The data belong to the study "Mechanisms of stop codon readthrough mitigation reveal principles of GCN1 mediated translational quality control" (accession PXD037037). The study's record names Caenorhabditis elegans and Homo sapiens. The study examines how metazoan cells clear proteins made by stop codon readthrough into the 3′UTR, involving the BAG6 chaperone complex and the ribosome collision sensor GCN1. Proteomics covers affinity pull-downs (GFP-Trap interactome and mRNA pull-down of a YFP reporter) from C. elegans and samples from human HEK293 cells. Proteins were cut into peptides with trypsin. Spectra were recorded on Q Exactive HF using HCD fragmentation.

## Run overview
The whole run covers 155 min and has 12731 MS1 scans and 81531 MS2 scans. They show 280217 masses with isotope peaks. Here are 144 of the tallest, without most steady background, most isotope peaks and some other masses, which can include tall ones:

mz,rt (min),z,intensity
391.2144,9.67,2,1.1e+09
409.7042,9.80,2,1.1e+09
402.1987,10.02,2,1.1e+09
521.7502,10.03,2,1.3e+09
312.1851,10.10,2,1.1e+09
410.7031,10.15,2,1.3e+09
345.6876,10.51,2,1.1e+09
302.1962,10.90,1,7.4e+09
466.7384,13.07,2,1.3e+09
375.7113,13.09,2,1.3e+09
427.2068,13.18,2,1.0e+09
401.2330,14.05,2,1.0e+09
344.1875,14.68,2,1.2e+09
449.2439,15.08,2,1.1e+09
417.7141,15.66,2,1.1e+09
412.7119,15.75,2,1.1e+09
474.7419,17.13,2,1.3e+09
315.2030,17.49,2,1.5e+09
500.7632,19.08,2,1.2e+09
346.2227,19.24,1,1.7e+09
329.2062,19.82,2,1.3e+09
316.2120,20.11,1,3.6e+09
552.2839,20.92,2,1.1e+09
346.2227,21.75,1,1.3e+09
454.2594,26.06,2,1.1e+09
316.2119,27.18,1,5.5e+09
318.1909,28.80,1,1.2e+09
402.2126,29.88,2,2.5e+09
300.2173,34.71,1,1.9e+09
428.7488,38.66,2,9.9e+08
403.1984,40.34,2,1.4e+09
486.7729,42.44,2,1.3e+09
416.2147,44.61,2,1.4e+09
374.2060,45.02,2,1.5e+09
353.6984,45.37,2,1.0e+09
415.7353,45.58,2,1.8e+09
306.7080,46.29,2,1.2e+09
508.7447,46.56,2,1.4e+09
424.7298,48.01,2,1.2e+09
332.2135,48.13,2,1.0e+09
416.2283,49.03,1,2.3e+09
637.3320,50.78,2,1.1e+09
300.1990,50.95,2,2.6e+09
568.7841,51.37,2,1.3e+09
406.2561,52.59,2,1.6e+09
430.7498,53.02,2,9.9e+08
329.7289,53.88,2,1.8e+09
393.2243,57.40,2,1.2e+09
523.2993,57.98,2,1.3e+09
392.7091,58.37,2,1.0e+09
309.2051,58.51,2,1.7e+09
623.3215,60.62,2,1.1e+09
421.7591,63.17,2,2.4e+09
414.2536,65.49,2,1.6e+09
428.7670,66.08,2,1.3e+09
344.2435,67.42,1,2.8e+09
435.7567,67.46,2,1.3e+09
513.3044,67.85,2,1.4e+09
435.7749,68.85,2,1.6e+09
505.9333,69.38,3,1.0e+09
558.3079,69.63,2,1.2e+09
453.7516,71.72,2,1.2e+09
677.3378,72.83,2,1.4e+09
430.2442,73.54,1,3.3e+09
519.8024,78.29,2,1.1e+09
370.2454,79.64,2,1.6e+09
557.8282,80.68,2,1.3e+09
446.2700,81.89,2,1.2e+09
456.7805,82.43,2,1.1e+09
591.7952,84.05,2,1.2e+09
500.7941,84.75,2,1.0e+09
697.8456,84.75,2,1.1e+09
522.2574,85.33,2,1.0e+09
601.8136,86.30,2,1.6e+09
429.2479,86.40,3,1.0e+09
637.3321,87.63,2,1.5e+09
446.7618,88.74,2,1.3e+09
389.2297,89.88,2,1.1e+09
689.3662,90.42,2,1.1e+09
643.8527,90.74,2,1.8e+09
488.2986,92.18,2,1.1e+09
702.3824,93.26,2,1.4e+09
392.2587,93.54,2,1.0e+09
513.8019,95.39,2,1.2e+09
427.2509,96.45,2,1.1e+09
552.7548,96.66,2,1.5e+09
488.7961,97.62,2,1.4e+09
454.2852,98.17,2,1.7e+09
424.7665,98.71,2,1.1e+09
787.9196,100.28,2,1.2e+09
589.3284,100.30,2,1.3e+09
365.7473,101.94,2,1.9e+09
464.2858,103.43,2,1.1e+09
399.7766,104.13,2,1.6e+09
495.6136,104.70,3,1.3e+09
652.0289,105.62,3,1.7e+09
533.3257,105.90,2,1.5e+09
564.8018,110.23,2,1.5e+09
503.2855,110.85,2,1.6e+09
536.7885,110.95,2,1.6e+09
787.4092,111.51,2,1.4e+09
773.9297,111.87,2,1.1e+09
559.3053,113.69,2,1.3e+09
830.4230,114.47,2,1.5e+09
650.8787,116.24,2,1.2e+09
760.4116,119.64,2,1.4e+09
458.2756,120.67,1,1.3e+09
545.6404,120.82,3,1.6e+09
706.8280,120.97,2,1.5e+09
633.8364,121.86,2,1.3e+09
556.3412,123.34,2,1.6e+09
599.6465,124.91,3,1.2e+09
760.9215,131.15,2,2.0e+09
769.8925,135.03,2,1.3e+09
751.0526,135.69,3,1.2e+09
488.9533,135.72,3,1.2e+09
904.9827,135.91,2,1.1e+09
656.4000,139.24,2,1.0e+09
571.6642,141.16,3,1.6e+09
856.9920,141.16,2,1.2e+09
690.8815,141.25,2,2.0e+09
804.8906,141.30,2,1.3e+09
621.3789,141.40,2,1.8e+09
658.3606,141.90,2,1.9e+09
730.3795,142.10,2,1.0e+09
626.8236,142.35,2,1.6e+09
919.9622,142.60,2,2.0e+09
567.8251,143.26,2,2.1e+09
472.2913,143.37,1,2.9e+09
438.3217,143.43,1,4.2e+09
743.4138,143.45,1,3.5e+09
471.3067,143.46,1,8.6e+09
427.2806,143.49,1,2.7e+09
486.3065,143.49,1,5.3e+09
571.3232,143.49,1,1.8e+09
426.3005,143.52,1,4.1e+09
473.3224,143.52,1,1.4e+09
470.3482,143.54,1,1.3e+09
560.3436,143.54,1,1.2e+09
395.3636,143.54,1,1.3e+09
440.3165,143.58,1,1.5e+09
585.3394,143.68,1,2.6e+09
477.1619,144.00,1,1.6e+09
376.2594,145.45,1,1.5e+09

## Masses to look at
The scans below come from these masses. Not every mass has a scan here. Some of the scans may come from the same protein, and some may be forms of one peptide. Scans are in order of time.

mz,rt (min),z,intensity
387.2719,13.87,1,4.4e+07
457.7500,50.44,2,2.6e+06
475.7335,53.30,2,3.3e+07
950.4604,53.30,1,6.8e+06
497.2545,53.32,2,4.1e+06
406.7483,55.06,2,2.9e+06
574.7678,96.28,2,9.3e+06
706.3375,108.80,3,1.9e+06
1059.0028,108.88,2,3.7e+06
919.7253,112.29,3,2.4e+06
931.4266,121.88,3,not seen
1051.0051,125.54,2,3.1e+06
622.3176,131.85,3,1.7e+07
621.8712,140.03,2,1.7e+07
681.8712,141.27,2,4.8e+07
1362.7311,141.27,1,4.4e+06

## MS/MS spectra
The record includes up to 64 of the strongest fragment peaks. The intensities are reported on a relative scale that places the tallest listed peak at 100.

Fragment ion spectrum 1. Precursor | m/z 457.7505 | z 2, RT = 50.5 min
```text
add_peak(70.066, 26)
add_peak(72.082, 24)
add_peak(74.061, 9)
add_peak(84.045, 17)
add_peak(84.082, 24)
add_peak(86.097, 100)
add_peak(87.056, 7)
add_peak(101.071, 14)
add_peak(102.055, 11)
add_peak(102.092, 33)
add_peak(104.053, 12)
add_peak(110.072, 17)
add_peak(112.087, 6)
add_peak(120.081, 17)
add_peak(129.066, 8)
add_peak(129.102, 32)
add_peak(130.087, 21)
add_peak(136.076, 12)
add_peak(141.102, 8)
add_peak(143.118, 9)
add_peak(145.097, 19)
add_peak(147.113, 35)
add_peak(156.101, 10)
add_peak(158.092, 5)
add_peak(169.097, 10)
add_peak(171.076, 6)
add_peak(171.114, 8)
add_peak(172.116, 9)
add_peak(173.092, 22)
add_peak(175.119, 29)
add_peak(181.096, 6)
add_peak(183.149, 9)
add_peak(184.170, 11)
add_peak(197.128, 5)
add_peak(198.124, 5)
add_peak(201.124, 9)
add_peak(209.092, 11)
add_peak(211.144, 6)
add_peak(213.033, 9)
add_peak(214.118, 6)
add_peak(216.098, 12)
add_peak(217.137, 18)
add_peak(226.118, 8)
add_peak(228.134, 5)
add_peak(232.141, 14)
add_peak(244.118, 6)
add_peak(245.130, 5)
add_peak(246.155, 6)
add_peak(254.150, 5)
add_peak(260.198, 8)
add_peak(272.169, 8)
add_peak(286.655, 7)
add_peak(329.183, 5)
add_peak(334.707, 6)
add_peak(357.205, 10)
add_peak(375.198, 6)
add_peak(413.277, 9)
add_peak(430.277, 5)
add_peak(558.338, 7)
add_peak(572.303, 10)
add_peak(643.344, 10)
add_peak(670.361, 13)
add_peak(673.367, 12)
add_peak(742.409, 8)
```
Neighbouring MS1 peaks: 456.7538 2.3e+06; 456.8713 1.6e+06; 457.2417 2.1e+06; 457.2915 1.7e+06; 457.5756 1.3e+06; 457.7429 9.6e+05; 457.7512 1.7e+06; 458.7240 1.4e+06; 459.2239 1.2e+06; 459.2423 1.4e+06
Rank 1: not identified

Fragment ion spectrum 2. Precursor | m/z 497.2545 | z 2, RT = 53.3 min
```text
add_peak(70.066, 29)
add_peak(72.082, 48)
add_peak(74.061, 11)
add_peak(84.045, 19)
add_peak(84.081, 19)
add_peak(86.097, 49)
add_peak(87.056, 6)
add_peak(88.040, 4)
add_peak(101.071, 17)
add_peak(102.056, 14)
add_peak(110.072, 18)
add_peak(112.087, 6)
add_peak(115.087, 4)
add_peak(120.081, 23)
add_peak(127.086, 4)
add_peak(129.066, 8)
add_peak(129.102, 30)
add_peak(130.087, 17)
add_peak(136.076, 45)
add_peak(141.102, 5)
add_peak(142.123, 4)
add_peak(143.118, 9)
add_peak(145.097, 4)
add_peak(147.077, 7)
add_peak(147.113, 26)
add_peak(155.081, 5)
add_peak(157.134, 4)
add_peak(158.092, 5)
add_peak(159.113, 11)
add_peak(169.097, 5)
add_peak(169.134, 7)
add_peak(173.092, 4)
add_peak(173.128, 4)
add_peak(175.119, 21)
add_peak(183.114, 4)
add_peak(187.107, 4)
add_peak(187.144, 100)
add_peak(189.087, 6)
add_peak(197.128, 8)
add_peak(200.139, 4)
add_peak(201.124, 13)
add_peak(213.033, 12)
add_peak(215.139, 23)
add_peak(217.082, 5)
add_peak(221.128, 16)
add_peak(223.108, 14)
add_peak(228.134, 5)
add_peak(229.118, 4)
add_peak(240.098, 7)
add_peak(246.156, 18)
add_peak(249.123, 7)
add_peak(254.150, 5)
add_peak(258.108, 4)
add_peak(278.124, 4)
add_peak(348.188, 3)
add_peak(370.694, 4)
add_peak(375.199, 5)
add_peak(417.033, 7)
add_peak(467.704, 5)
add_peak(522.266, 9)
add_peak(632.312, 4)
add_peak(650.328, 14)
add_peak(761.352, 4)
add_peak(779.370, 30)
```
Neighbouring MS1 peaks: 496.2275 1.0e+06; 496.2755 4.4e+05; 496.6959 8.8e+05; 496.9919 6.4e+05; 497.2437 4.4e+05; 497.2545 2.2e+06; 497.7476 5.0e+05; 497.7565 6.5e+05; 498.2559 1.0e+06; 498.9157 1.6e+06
Rank 1: TLEQFEAR (99%)
From: Sas10 C-terminal domain-containing protein (CELE_T01B7.5, Q22046)
Assignments: 74.061 a1 | 84.045 imm E-H2O | 86.097 imm L/I | 101.071 imm Q | 102.056 imm E | 112.087 imm R-NH3 | 120.081 imm F | 158.092 y1-NH3 | 175.119 y1 | 187.144 a2 | 197.128 b2-H2O | 215.139 b2 | 246.156 y2 | 375.199 y3 | 522.266 y4 | 632.312 y5-H2O | 650.328 y5 | 761.352 y6-H2O | 779.370 y6

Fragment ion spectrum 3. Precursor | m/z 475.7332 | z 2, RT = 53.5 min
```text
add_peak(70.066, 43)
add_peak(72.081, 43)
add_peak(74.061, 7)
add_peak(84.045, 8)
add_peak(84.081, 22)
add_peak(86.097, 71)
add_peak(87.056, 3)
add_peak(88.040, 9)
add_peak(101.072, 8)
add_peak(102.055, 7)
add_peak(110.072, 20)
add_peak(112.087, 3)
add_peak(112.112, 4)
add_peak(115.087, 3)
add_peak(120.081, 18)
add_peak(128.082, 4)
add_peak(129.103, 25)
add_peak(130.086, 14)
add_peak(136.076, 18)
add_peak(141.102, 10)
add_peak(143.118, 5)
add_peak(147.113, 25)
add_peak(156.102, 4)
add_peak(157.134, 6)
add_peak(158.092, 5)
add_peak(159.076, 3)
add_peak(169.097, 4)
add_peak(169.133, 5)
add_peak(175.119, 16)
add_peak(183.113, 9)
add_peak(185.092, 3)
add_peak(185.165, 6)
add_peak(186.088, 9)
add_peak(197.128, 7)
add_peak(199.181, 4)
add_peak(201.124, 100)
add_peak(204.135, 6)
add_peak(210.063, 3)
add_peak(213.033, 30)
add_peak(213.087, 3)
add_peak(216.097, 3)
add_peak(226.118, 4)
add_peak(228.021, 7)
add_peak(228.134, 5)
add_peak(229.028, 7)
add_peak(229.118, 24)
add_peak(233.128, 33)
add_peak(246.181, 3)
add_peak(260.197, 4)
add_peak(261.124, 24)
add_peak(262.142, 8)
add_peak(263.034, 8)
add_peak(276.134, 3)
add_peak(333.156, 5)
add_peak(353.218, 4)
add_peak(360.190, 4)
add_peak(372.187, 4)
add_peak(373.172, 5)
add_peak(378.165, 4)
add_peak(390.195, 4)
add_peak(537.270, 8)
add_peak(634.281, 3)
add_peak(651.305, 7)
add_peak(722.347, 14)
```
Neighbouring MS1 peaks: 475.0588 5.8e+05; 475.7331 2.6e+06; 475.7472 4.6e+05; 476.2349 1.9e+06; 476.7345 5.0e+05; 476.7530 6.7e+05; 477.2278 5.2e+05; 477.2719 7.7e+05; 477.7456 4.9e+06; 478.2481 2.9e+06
Rank 1: DLANFQDK (99%)
From: Calnexin (cnx-1, P34652)
Assignments: 84.045 imm Q-NH3 | 84.081 imm K-NH3 | 86.097 imm L/I | 87.056 imm N | 88.040 a1 | 101.072 imm Q | 120.081 imm F | 129.103 y1-H2O | 130.086 y1-NH3 | 147.113 y1 | 201.124 a2 | 229.118 b2 | 262.142 y2 | 333.156 internal ANF | 372.187 y3-H2O | 373.172 y3-NH3 | 390.195 y3 | 537.270 y4 | 634.281 y5-NH3 | 651.305 y5 | 722.347 y6

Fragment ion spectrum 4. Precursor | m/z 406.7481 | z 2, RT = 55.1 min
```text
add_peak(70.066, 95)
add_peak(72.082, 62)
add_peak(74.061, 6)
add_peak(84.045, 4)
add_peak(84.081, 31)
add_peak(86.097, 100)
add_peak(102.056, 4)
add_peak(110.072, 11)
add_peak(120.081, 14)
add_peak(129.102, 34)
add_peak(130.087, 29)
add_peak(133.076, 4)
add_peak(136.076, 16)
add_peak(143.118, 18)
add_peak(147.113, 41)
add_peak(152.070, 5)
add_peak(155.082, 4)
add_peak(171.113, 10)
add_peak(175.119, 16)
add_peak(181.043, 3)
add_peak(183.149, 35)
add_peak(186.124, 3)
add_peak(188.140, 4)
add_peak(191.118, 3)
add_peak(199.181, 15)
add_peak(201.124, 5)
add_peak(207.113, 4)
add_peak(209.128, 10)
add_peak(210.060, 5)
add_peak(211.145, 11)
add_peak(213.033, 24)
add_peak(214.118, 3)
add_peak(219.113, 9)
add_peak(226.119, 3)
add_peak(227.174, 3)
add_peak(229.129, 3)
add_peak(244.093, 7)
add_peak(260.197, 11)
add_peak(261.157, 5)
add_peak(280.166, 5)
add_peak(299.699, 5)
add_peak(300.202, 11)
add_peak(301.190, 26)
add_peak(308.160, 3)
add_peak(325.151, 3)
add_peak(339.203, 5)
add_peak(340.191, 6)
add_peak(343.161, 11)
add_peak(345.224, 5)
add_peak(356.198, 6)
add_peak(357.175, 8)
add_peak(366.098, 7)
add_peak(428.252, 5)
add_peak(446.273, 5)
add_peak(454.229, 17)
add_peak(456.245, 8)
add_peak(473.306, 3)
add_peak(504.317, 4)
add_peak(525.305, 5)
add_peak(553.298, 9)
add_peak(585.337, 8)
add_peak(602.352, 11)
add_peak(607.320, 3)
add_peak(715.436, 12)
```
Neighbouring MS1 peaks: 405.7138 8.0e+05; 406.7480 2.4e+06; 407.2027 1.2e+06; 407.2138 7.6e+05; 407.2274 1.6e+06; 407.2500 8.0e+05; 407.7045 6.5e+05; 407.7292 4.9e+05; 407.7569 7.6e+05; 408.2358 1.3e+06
Rank 1: PLENVIK (98%)
From: Sas10 C-terminal domain-containing protein (CELE_T01B7.5, Q22046)
Assignments: 70.066 imm P | 72.082 imm V | 84.045 imm E-H2O | 84.081 imm K-NH3 | 86.097 imm L/I | 102.056 imm E | 129.102 y1-H2O | 130.087 y1-NH3 | 147.113 y1 | 183.149 a2 | 186.124 internal NV-CO | 211.145 b2 | 214.118 internal NV | 244.093 internal EN | 260.197 y2 | 325.151 internal ENV-H2O | 340.191 b3 | 343.161 internal ENV | 357.175 internal LEN | 454.229 b4 | 456.245 internal LENV | 473.306 y4 | 525.305 a5 | 553.298 b5 | 602.352 y5 | 715.436 y6

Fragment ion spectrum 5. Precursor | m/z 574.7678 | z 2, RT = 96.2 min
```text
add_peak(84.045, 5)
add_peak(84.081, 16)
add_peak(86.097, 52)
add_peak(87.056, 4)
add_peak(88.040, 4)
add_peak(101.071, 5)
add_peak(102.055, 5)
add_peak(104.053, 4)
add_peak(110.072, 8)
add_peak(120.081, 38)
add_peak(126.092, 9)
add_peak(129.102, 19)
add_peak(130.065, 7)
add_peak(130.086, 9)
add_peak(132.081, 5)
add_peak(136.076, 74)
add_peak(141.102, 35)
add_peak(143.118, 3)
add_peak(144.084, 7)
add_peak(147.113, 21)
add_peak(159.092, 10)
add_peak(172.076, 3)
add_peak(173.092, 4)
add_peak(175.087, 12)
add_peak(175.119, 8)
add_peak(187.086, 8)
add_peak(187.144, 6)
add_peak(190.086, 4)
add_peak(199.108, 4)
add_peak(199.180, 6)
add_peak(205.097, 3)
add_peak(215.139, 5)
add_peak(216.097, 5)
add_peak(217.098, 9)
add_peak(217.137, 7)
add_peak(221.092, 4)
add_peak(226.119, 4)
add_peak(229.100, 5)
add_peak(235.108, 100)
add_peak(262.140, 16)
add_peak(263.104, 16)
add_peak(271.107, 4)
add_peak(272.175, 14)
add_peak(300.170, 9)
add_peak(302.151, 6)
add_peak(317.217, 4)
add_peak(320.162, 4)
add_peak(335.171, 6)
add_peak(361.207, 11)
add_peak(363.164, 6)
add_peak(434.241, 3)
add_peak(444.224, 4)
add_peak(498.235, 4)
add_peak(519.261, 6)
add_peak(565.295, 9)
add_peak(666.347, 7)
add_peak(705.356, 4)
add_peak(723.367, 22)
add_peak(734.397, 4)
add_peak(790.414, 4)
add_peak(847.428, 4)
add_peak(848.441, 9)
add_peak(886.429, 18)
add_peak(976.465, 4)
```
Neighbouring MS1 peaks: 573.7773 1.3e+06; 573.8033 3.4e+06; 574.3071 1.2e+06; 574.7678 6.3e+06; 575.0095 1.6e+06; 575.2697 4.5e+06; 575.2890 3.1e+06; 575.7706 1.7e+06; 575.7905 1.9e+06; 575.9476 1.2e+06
Rank 1: DFYGTGFVDK (99%)
From: Sas10 C-terminal domain-containing protein (CELE_T01B7.5, Q22046)
Assignments: 84.081 imm K-NH3 | 88.040 a1 | 120.081 imm F | 129.102 y1-H2O | 130.086 y1-NH3 | 136.076 imm Y | 147.113 y1 | 205.097 internal GF | 216.097 internal GTG | 221.092 internal YG | 235.108 a2 | 262.140 y2 | 263.104 b2 | 361.207 y3 | 363.164 internal GTGF | 565.295 y5 | 666.347 y6 | 705.356 y7-H2O | 723.367 y7 | 886.429 y8

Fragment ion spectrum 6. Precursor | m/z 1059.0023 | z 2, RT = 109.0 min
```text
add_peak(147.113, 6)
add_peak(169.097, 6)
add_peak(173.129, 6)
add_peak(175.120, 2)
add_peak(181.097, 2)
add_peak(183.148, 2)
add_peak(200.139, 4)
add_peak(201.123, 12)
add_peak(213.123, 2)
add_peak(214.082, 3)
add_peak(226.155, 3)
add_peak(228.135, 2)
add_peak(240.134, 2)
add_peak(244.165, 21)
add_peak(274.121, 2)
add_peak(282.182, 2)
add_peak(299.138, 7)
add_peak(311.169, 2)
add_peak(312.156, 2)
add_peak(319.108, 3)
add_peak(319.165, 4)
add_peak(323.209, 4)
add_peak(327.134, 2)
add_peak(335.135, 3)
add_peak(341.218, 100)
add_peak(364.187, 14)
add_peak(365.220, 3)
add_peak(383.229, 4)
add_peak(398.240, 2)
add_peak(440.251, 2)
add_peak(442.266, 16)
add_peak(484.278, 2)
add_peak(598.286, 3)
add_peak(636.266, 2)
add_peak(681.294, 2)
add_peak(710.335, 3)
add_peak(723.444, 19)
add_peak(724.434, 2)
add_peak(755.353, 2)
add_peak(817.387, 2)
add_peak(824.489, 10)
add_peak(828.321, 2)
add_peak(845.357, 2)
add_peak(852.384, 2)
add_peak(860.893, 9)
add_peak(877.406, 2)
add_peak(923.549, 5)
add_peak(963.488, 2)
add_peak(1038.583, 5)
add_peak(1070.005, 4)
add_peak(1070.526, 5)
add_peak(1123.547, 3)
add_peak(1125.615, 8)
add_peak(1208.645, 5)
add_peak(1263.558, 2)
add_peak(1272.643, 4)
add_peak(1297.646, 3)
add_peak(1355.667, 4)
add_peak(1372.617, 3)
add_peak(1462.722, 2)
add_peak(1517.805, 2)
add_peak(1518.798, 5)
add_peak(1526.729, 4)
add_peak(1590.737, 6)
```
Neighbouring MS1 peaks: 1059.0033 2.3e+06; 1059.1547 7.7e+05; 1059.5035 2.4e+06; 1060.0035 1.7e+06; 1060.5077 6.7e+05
Rank 1: SLYYGNM[Oxidation]M[Oxidation]SDVTPALTPPK (99%)
From: Calnexin (cnx-1, P34652)
Assignments: 147.113 y1 | 169.097 internal PA | 173.129 a2 | 201.123 b2 | 226.155 y2-H2O | 244.165 y2 | 282.182 internal PAL | 299.138 internal YY-CO | 319.108 internal GNM[Oxidation] | 323.209 y3-H2O | 327.134 internal YY | 335.135 internal YGN | 341.218 y3 | 364.187 b3 | 383.229 internal TPAL | 442.266 y4 | 681.294 b6-NH3 | 723.444 y7 | 824.489 y8 | 828.321 b7-NH3 | 845.357 b7 | 877.406 y16++ | 923.549 y9 | 1038.583 y10 | 1125.615 y11 | 1208.645 y12-CH4SO | 1272.643 y12 | 1590.737 y15

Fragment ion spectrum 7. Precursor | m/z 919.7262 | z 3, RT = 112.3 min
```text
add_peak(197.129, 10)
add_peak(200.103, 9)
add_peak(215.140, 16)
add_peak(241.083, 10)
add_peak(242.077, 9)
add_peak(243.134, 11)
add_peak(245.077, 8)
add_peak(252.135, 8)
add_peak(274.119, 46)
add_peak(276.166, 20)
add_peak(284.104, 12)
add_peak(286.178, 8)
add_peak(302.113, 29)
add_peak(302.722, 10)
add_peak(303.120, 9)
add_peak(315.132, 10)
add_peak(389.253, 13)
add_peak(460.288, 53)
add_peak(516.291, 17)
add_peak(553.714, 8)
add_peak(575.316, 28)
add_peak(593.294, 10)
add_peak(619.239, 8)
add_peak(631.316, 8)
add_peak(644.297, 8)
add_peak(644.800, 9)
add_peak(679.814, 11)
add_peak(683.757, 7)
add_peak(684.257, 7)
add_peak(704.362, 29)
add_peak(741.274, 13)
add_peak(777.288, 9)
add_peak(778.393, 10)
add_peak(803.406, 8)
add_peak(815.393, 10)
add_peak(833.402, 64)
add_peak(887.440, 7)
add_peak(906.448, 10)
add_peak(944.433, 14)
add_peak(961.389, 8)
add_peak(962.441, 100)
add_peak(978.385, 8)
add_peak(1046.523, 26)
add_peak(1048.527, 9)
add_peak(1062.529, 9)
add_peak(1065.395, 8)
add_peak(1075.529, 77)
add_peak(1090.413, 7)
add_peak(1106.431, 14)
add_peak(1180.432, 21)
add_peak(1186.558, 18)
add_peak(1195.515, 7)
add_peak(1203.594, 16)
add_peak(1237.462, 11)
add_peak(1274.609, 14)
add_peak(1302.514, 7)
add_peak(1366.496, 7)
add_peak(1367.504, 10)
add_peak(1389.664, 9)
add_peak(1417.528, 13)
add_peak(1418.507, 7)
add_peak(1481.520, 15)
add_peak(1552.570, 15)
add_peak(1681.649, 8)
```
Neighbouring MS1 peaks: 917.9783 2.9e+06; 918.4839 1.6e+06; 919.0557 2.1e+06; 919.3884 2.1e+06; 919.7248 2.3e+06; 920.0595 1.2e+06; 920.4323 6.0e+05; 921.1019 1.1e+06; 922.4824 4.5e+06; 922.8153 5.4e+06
Rank 1: DWGGM[Oxidation]REEEMEDAQLEEEDALTR at M+2 (70%) or DWGGMREEEM[Oxidation]EDAQLEEEDALTR at M+2 (25%)
From: Sas10 C-terminal domain-containing protein (CELE_T01B7.5, Q22046)
Assignments for the leading candidate: 197.129 internal LT-H2O | 200.103 internal AQ | 215.140 internal LT | 243.134 internal LE | 245.077 internal ED | 274.119 a2 | 276.166 y2 | 284.104 b2-H2O | 286.178 internal ALT | 302.113 b2 | 315.132 internal DAQ | 389.253 y3 | 460.288 y4 | 553.714 b9++ | 575.316 y5 | 593.294 y10-H2O++ | 619.239 b10++ | 683.757 b11++ | 684.257 b11++ 13C | 704.362 y6 | 741.274 b12++ | 815.393 y7-H2O | 833.402 y7 | 944.433 y8-H2O | 962.441 y8 | 1075.529 y9 | 1106.431 b9 | 1186.558 y10-NH3 | 1203.594 y10 | 1237.462 b10 | 1274.609 y11 | 1302.514 b11-CH4SO | 1366.496 b11 | 1367.504 b11 13C | 1389.664 y12 | 1417.528 b12-CH4SO | 1481.520 b12 | 1552.570 b13

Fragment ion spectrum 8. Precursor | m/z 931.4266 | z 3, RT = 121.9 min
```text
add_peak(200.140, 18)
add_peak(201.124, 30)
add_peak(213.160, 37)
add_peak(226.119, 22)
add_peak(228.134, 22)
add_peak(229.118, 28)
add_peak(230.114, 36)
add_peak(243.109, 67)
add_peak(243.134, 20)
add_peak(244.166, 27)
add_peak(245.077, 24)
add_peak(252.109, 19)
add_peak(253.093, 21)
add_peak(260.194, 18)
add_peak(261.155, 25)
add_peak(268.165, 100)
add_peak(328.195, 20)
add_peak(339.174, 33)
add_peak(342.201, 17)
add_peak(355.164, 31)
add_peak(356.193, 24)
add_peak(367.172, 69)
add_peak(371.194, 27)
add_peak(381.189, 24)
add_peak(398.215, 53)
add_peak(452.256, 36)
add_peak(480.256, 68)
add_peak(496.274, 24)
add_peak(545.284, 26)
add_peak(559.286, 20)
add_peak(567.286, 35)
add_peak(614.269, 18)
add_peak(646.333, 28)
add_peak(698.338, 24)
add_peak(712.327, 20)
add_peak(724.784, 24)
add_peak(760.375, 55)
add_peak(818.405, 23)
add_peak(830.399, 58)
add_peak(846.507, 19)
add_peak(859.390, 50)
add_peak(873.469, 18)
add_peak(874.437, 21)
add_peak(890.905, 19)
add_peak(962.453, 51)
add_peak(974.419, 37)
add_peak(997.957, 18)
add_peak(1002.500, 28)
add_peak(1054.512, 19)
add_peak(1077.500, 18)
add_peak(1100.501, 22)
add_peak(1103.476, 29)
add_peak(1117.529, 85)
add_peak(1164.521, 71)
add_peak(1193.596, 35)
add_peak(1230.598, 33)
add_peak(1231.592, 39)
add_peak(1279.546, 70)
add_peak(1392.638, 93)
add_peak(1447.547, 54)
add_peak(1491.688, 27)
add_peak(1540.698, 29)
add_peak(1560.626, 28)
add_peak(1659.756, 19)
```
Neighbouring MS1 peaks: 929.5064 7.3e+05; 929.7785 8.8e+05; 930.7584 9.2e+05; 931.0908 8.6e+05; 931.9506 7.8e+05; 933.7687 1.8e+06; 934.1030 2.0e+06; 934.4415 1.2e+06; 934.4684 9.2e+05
Rank 1: ASAHISYEDENDDLIDEINTFHNK at M+2 (99%)
From: Sas10 C-terminal domain-containing protein (CELE_T01B7.5, Q22046)
Assignments: 230.114 b3 | 261.155 y2 | 342.201 internal DLI | 367.172 b4 | 381.189 y3-NH3 | 398.215 y3 | 480.256 b5 | 545.284 y4 | 567.286 b6 | 646.333 y5 | 760.375 y6 | 859.390 b8 | 873.469 y7 | 974.419 b9 | 1002.500 y8 | 1100.501 y9-NH3 | 1103.476 b10 | 1117.529 y9 | 1230.598 y10 | 1231.592 y10 13C | 1447.547 b13 | 1560.626 b14

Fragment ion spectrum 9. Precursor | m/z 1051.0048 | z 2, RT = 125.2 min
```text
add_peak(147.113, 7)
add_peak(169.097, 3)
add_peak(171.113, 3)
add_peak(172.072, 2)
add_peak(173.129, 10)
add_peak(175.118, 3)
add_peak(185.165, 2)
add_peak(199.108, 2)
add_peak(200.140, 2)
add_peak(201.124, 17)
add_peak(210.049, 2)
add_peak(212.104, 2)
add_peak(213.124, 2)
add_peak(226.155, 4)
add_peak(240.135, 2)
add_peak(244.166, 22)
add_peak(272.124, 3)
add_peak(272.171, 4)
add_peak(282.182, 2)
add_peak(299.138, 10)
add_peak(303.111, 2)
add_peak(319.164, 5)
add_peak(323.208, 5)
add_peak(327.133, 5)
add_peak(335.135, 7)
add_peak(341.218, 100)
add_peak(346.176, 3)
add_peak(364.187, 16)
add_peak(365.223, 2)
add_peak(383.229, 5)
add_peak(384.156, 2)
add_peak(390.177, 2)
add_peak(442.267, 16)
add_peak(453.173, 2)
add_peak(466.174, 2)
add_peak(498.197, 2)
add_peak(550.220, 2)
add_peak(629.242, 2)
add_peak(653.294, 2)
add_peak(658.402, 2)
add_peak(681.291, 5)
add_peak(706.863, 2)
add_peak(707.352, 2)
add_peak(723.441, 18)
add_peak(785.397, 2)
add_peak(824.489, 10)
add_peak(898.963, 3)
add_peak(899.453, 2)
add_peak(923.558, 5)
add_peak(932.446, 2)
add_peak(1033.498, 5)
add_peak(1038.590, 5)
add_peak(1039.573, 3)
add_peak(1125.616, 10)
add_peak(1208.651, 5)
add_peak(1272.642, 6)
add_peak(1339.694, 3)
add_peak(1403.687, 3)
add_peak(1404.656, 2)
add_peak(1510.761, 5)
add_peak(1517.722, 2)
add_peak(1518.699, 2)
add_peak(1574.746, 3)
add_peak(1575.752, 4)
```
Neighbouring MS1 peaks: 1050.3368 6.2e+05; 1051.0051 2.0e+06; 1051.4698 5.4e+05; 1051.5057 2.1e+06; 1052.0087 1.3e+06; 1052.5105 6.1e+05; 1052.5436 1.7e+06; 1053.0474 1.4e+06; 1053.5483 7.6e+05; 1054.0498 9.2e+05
Compared with scan 6, the neutral mass is about 16.00 Da lighter. The peaks in common include scan 6's y3, y4, y7, y8, y9, y10, y11 and y12. Shifted by that mass: that scan's y15 to 1574.746.
Rank 1: SLYYGNMM[Oxidation]SDVTPALTPPK (95%)
From: Calnexin (cnx-1, P34652)
Assignments: 147.113 y1 | 169.097 internal PA | 171.113 internal TP-CO | 172.072 internal GN | 173.129 a2 | 199.108 internal TP | 201.124 b2 | 226.155 y2-H2O | 244.166 y2 | 282.182 internal PAL | 299.138 internal YY-CO | 303.111 internal GNM | 323.208 y3-H2O | 327.133 internal YY | 335.135 internal YGN | 341.218 y3 | 346.176 b3-H2O | 364.187 b3 | 383.229 internal TPAL | 384.156 internal YYG | 442.267 y4 | 466.174 internal YGNM | 498.197 internal YYGN | 681.291 b6-NH3 | 723.441 y7 | 824.489 y8 | 923.558 y9 | 1038.590 y10 | 1125.616 y11 | 1208.651 y12-CH4SO | 1272.642 y12 | 1339.694 y13-CH4SO | 1403.687 y13 | 1510.761 y15-CH4SO | 1517.722 y14 | 1574.746 y15 | 1575.752 y15 13C

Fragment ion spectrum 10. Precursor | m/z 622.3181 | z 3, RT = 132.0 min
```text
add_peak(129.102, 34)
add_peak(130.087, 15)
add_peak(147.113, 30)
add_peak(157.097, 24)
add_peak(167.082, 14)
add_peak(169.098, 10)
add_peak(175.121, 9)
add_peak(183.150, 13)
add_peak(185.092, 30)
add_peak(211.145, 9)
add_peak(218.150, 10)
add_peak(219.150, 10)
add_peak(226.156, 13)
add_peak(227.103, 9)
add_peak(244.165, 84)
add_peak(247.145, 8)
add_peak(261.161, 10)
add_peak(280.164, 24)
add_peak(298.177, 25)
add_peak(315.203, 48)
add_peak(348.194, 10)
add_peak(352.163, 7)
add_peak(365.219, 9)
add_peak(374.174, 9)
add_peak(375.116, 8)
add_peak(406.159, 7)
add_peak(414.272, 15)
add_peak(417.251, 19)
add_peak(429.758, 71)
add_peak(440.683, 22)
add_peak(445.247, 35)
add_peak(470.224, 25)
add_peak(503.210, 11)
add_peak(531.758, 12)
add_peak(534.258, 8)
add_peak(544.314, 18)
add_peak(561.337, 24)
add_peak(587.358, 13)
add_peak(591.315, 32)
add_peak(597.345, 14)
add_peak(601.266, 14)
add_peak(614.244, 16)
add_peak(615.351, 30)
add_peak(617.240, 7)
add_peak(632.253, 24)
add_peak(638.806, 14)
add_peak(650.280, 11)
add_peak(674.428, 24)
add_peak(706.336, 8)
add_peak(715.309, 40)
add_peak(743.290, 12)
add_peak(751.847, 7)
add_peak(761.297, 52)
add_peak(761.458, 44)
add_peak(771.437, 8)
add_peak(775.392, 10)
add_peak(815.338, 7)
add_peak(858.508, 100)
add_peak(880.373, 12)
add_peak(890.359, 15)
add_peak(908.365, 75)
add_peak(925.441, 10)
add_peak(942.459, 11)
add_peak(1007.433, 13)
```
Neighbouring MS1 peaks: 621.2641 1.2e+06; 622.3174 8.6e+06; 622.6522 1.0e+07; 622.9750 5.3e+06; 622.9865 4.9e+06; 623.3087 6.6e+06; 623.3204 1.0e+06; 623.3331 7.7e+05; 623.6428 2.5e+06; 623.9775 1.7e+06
Rank 1: GSDDKEEFVPSLFVAPK (99%)
From: Calnexin (cnx-1, P34652)
Assignments: 129.102 y1-H2O | 130.087 y1-NH3 | 147.113 y1 | 157.097 internal PS-CO | 167.082 internal PS-H2O | 169.098 internal AP | 185.092 internal PS | 219.150 internal FV-CO | 226.156 y2-H2O | 244.165 y2 | 247.145 internal FV | 261.161 internal LF | 298.177 y3-NH3 | 315.203 y3 | 348.194 internal SLF | 375.116 b4 | 406.159 internal EEF | 414.272 y4 | 429.758 y8++ | 445.247 internal PSLF | 503.210 b5 | 534.258 internal KEEF | 544.314 y5-NH3 | 561.337 y5 | 614.244 b6-H2O | 615.351 internal PSLFVA | 632.253 b6 | 674.428 y6 | 743.290 b7-H2O | 761.297 b7 | 761.458 y7 | 858.508 y8 | 880.373 a8 | 890.359 b8-H2O | 908.365 b8 | 1007.433 b9

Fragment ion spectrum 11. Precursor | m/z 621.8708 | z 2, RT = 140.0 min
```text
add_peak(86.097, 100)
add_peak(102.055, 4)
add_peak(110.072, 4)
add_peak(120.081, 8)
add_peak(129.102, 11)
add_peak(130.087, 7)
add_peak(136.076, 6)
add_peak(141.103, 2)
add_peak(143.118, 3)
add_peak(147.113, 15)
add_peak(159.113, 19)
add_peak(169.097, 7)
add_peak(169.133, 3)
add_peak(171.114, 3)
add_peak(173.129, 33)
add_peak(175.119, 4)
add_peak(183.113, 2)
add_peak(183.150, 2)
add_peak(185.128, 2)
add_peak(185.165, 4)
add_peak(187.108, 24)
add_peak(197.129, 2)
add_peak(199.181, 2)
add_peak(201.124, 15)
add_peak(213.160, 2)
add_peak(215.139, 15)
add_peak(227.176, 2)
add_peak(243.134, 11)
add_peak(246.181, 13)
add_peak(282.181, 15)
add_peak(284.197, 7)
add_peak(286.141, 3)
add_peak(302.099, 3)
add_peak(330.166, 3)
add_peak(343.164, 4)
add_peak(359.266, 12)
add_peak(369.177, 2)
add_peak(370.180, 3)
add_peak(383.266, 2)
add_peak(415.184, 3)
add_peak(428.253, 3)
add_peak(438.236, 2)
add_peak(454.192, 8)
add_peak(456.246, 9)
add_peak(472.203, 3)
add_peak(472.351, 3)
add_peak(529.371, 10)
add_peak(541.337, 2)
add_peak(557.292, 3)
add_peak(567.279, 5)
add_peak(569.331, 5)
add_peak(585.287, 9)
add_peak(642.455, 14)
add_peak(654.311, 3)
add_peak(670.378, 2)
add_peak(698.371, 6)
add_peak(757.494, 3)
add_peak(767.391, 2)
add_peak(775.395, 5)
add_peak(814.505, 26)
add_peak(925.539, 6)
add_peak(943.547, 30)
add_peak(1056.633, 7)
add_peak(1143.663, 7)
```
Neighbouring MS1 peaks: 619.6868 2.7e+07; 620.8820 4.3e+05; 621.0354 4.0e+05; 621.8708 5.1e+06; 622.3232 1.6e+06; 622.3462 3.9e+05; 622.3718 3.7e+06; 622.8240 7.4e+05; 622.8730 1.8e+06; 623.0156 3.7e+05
Rank 1: VSIEGDLGLIVK (99%)
From: Calnexin (cnx-1, P34652)
Assignments: 86.097 imm L/I | 102.055 imm E | 129.102 y1-H2O | 130.087 y1-NH3 | 143.118 internal LG-CO | 147.113 y1 | 159.113 a2 | 169.097 b2-H2O | 171.114 internal LG | 173.129 internal SI-CO | 183.113 internal SI-H2O | 185.165 internal IV-CO | 187.108 b2 | 199.181 internal LI-CO | 201.124 internal SI | 213.160 internal IV | 215.139 internal IE-CO | 227.176 internal LI | 243.134 internal IE | 246.181 y2 | 282.181 b3-H2O | 284.197 internal LGL | 286.141 internal GDL | 302.099 internal EGD | 330.166 internal SIE | 343.164 internal GDLG | 359.266 y3 | 383.266 internal GLIV | 415.184 internal IEGD | 472.351 y4 | 529.371 y5 | 642.455 y6 | 814.505 y8 | 925.539 y9-H2O | 943.547 y9 | 1056.633 y10 | 1143.663 y11

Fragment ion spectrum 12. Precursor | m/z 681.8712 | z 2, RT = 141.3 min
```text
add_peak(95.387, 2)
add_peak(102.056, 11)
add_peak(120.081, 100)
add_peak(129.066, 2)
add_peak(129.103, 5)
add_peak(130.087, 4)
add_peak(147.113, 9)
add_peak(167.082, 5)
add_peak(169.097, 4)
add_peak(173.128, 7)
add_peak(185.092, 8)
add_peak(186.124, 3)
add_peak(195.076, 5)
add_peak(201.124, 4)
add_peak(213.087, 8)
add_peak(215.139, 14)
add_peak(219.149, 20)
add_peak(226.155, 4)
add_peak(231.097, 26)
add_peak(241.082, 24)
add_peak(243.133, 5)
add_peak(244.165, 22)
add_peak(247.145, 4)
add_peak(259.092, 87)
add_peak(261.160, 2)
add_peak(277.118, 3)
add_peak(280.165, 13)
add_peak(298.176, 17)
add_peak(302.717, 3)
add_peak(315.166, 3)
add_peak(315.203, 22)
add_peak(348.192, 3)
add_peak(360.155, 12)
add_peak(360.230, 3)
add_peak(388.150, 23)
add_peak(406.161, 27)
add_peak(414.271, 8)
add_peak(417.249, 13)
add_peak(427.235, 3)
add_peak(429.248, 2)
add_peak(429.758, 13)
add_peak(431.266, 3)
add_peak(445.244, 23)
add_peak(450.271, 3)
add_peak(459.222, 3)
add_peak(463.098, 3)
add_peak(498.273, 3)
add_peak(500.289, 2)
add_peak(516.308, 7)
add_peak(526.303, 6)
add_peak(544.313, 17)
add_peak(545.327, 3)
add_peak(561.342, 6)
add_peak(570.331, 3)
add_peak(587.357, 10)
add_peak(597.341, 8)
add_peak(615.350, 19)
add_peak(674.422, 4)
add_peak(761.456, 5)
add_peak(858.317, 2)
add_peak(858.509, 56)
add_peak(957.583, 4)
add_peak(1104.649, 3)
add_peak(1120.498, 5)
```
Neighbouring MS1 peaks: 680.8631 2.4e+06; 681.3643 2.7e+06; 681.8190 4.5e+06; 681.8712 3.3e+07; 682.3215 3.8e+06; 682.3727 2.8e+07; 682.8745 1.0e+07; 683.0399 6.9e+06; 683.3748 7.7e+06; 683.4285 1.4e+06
Compared with scan 10, this peptide measures about 502.20 Da lighter. The peaks in common include scan 10's y2, y3, y4, y5, y6, y7, y8 and y8++. Shifted by that mass: that scan's b7 to 259.092 (b2 here), b8 to 406.161 (b3 here).
Rank 1: EEFVPSLFVAPK (99%)
From: Calnexin (cnx-1, P34652)
Assignments: 102.056 a1 | 120.081 imm F | 129.103 y1-H2O | 130.087 y1-NH3 | 147.113 y1 | 167.082 internal PS-H2O | 169.097 internal AP | 173.128 internal SL-CO | 185.092 internal PS | 201.124 internal SL | 219.149 internal FV-CO | 226.155 y2-H2O | 231.097 a2 | 241.082 b2-H2O | 244.165 y2 | 247.145 internal FV | 259.092 b2 | 261.160 internal LF | 277.118 internal EF | 298.176 y3-NH3 | 315.203 y3 | 348.192 internal SLF | 360.230 internal LFV | 388.150 b3-H2O | 406.161 b3 | 414.271 y4 | 429.758 y8++ | 431.266 internal LFVA | 445.244 internal PSLF | 544.313 y5-NH3 | 561.342 y5 | 615.350 internal PSLFVA | 674.422 y6 | 761.456 y7 | 858.509 y8 | 957.583 y9 | 1104.649 y10

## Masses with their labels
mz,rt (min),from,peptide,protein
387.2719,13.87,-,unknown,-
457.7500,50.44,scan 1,unknown,-
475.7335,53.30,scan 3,DLANFQDK,cnx-1
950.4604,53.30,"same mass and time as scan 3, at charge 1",DLANFQDK,cnx-1
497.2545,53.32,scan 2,TLEQFEAR,Sas10 C-terminal domain-containing protein (Q22046)
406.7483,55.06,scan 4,PLENVIK,Sas10 C-terminal domain-containing protein (Q22046)
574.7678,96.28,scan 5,DFYGTGFVDK,Sas10 C-terminal domain-containing protein (Q22046)
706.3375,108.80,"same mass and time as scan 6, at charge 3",SLYYGNM[Oxidation]M[Oxidation]SDVTPALTPPK,cnx-1
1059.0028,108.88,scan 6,SLYYGNM[Oxidation]M[Oxidation]SDVTPALTPPK,cnx-1
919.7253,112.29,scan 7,DWGGM[Oxidation]REEEMEDAQLEEEDALTR at M+2 (site uncertain),Sas10 C-terminal domain-containing protein (Q22046)
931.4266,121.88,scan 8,ASAHISYEDENDDLIDEINTFHNK at M+2,Sas10 C-terminal domain-containing protein (Q22046)
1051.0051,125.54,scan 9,SLYYGNMM[Oxidation]SDVTPALTPPK,cnx-1
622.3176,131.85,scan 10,GSDDKEEFVPSLFVAPK,cnx-1
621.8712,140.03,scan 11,VSIEGDLGLIVK,cnx-1
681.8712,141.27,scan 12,EEFVPSLFVAPK,cnx-1
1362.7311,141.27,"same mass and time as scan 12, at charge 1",EEFVPSLFVAPK,cnx-1

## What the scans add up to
- Scans 2, 4, 5, 7 and 8: 5 peptides of Sas10 C-terminal domain-containing protein (CELE_T01B7.5, Q22046). These scans cover residues 8-31, 89-121, 173-180 and 190-196 of its 407 residues.
- Scans 3, 6, 9, 10, 11 and 12: 5 peptides of Calnexin (cnx-1, P34652). These scans cover residues 36-52, 104-115, 167-174 and 248-266 of its 619 residues.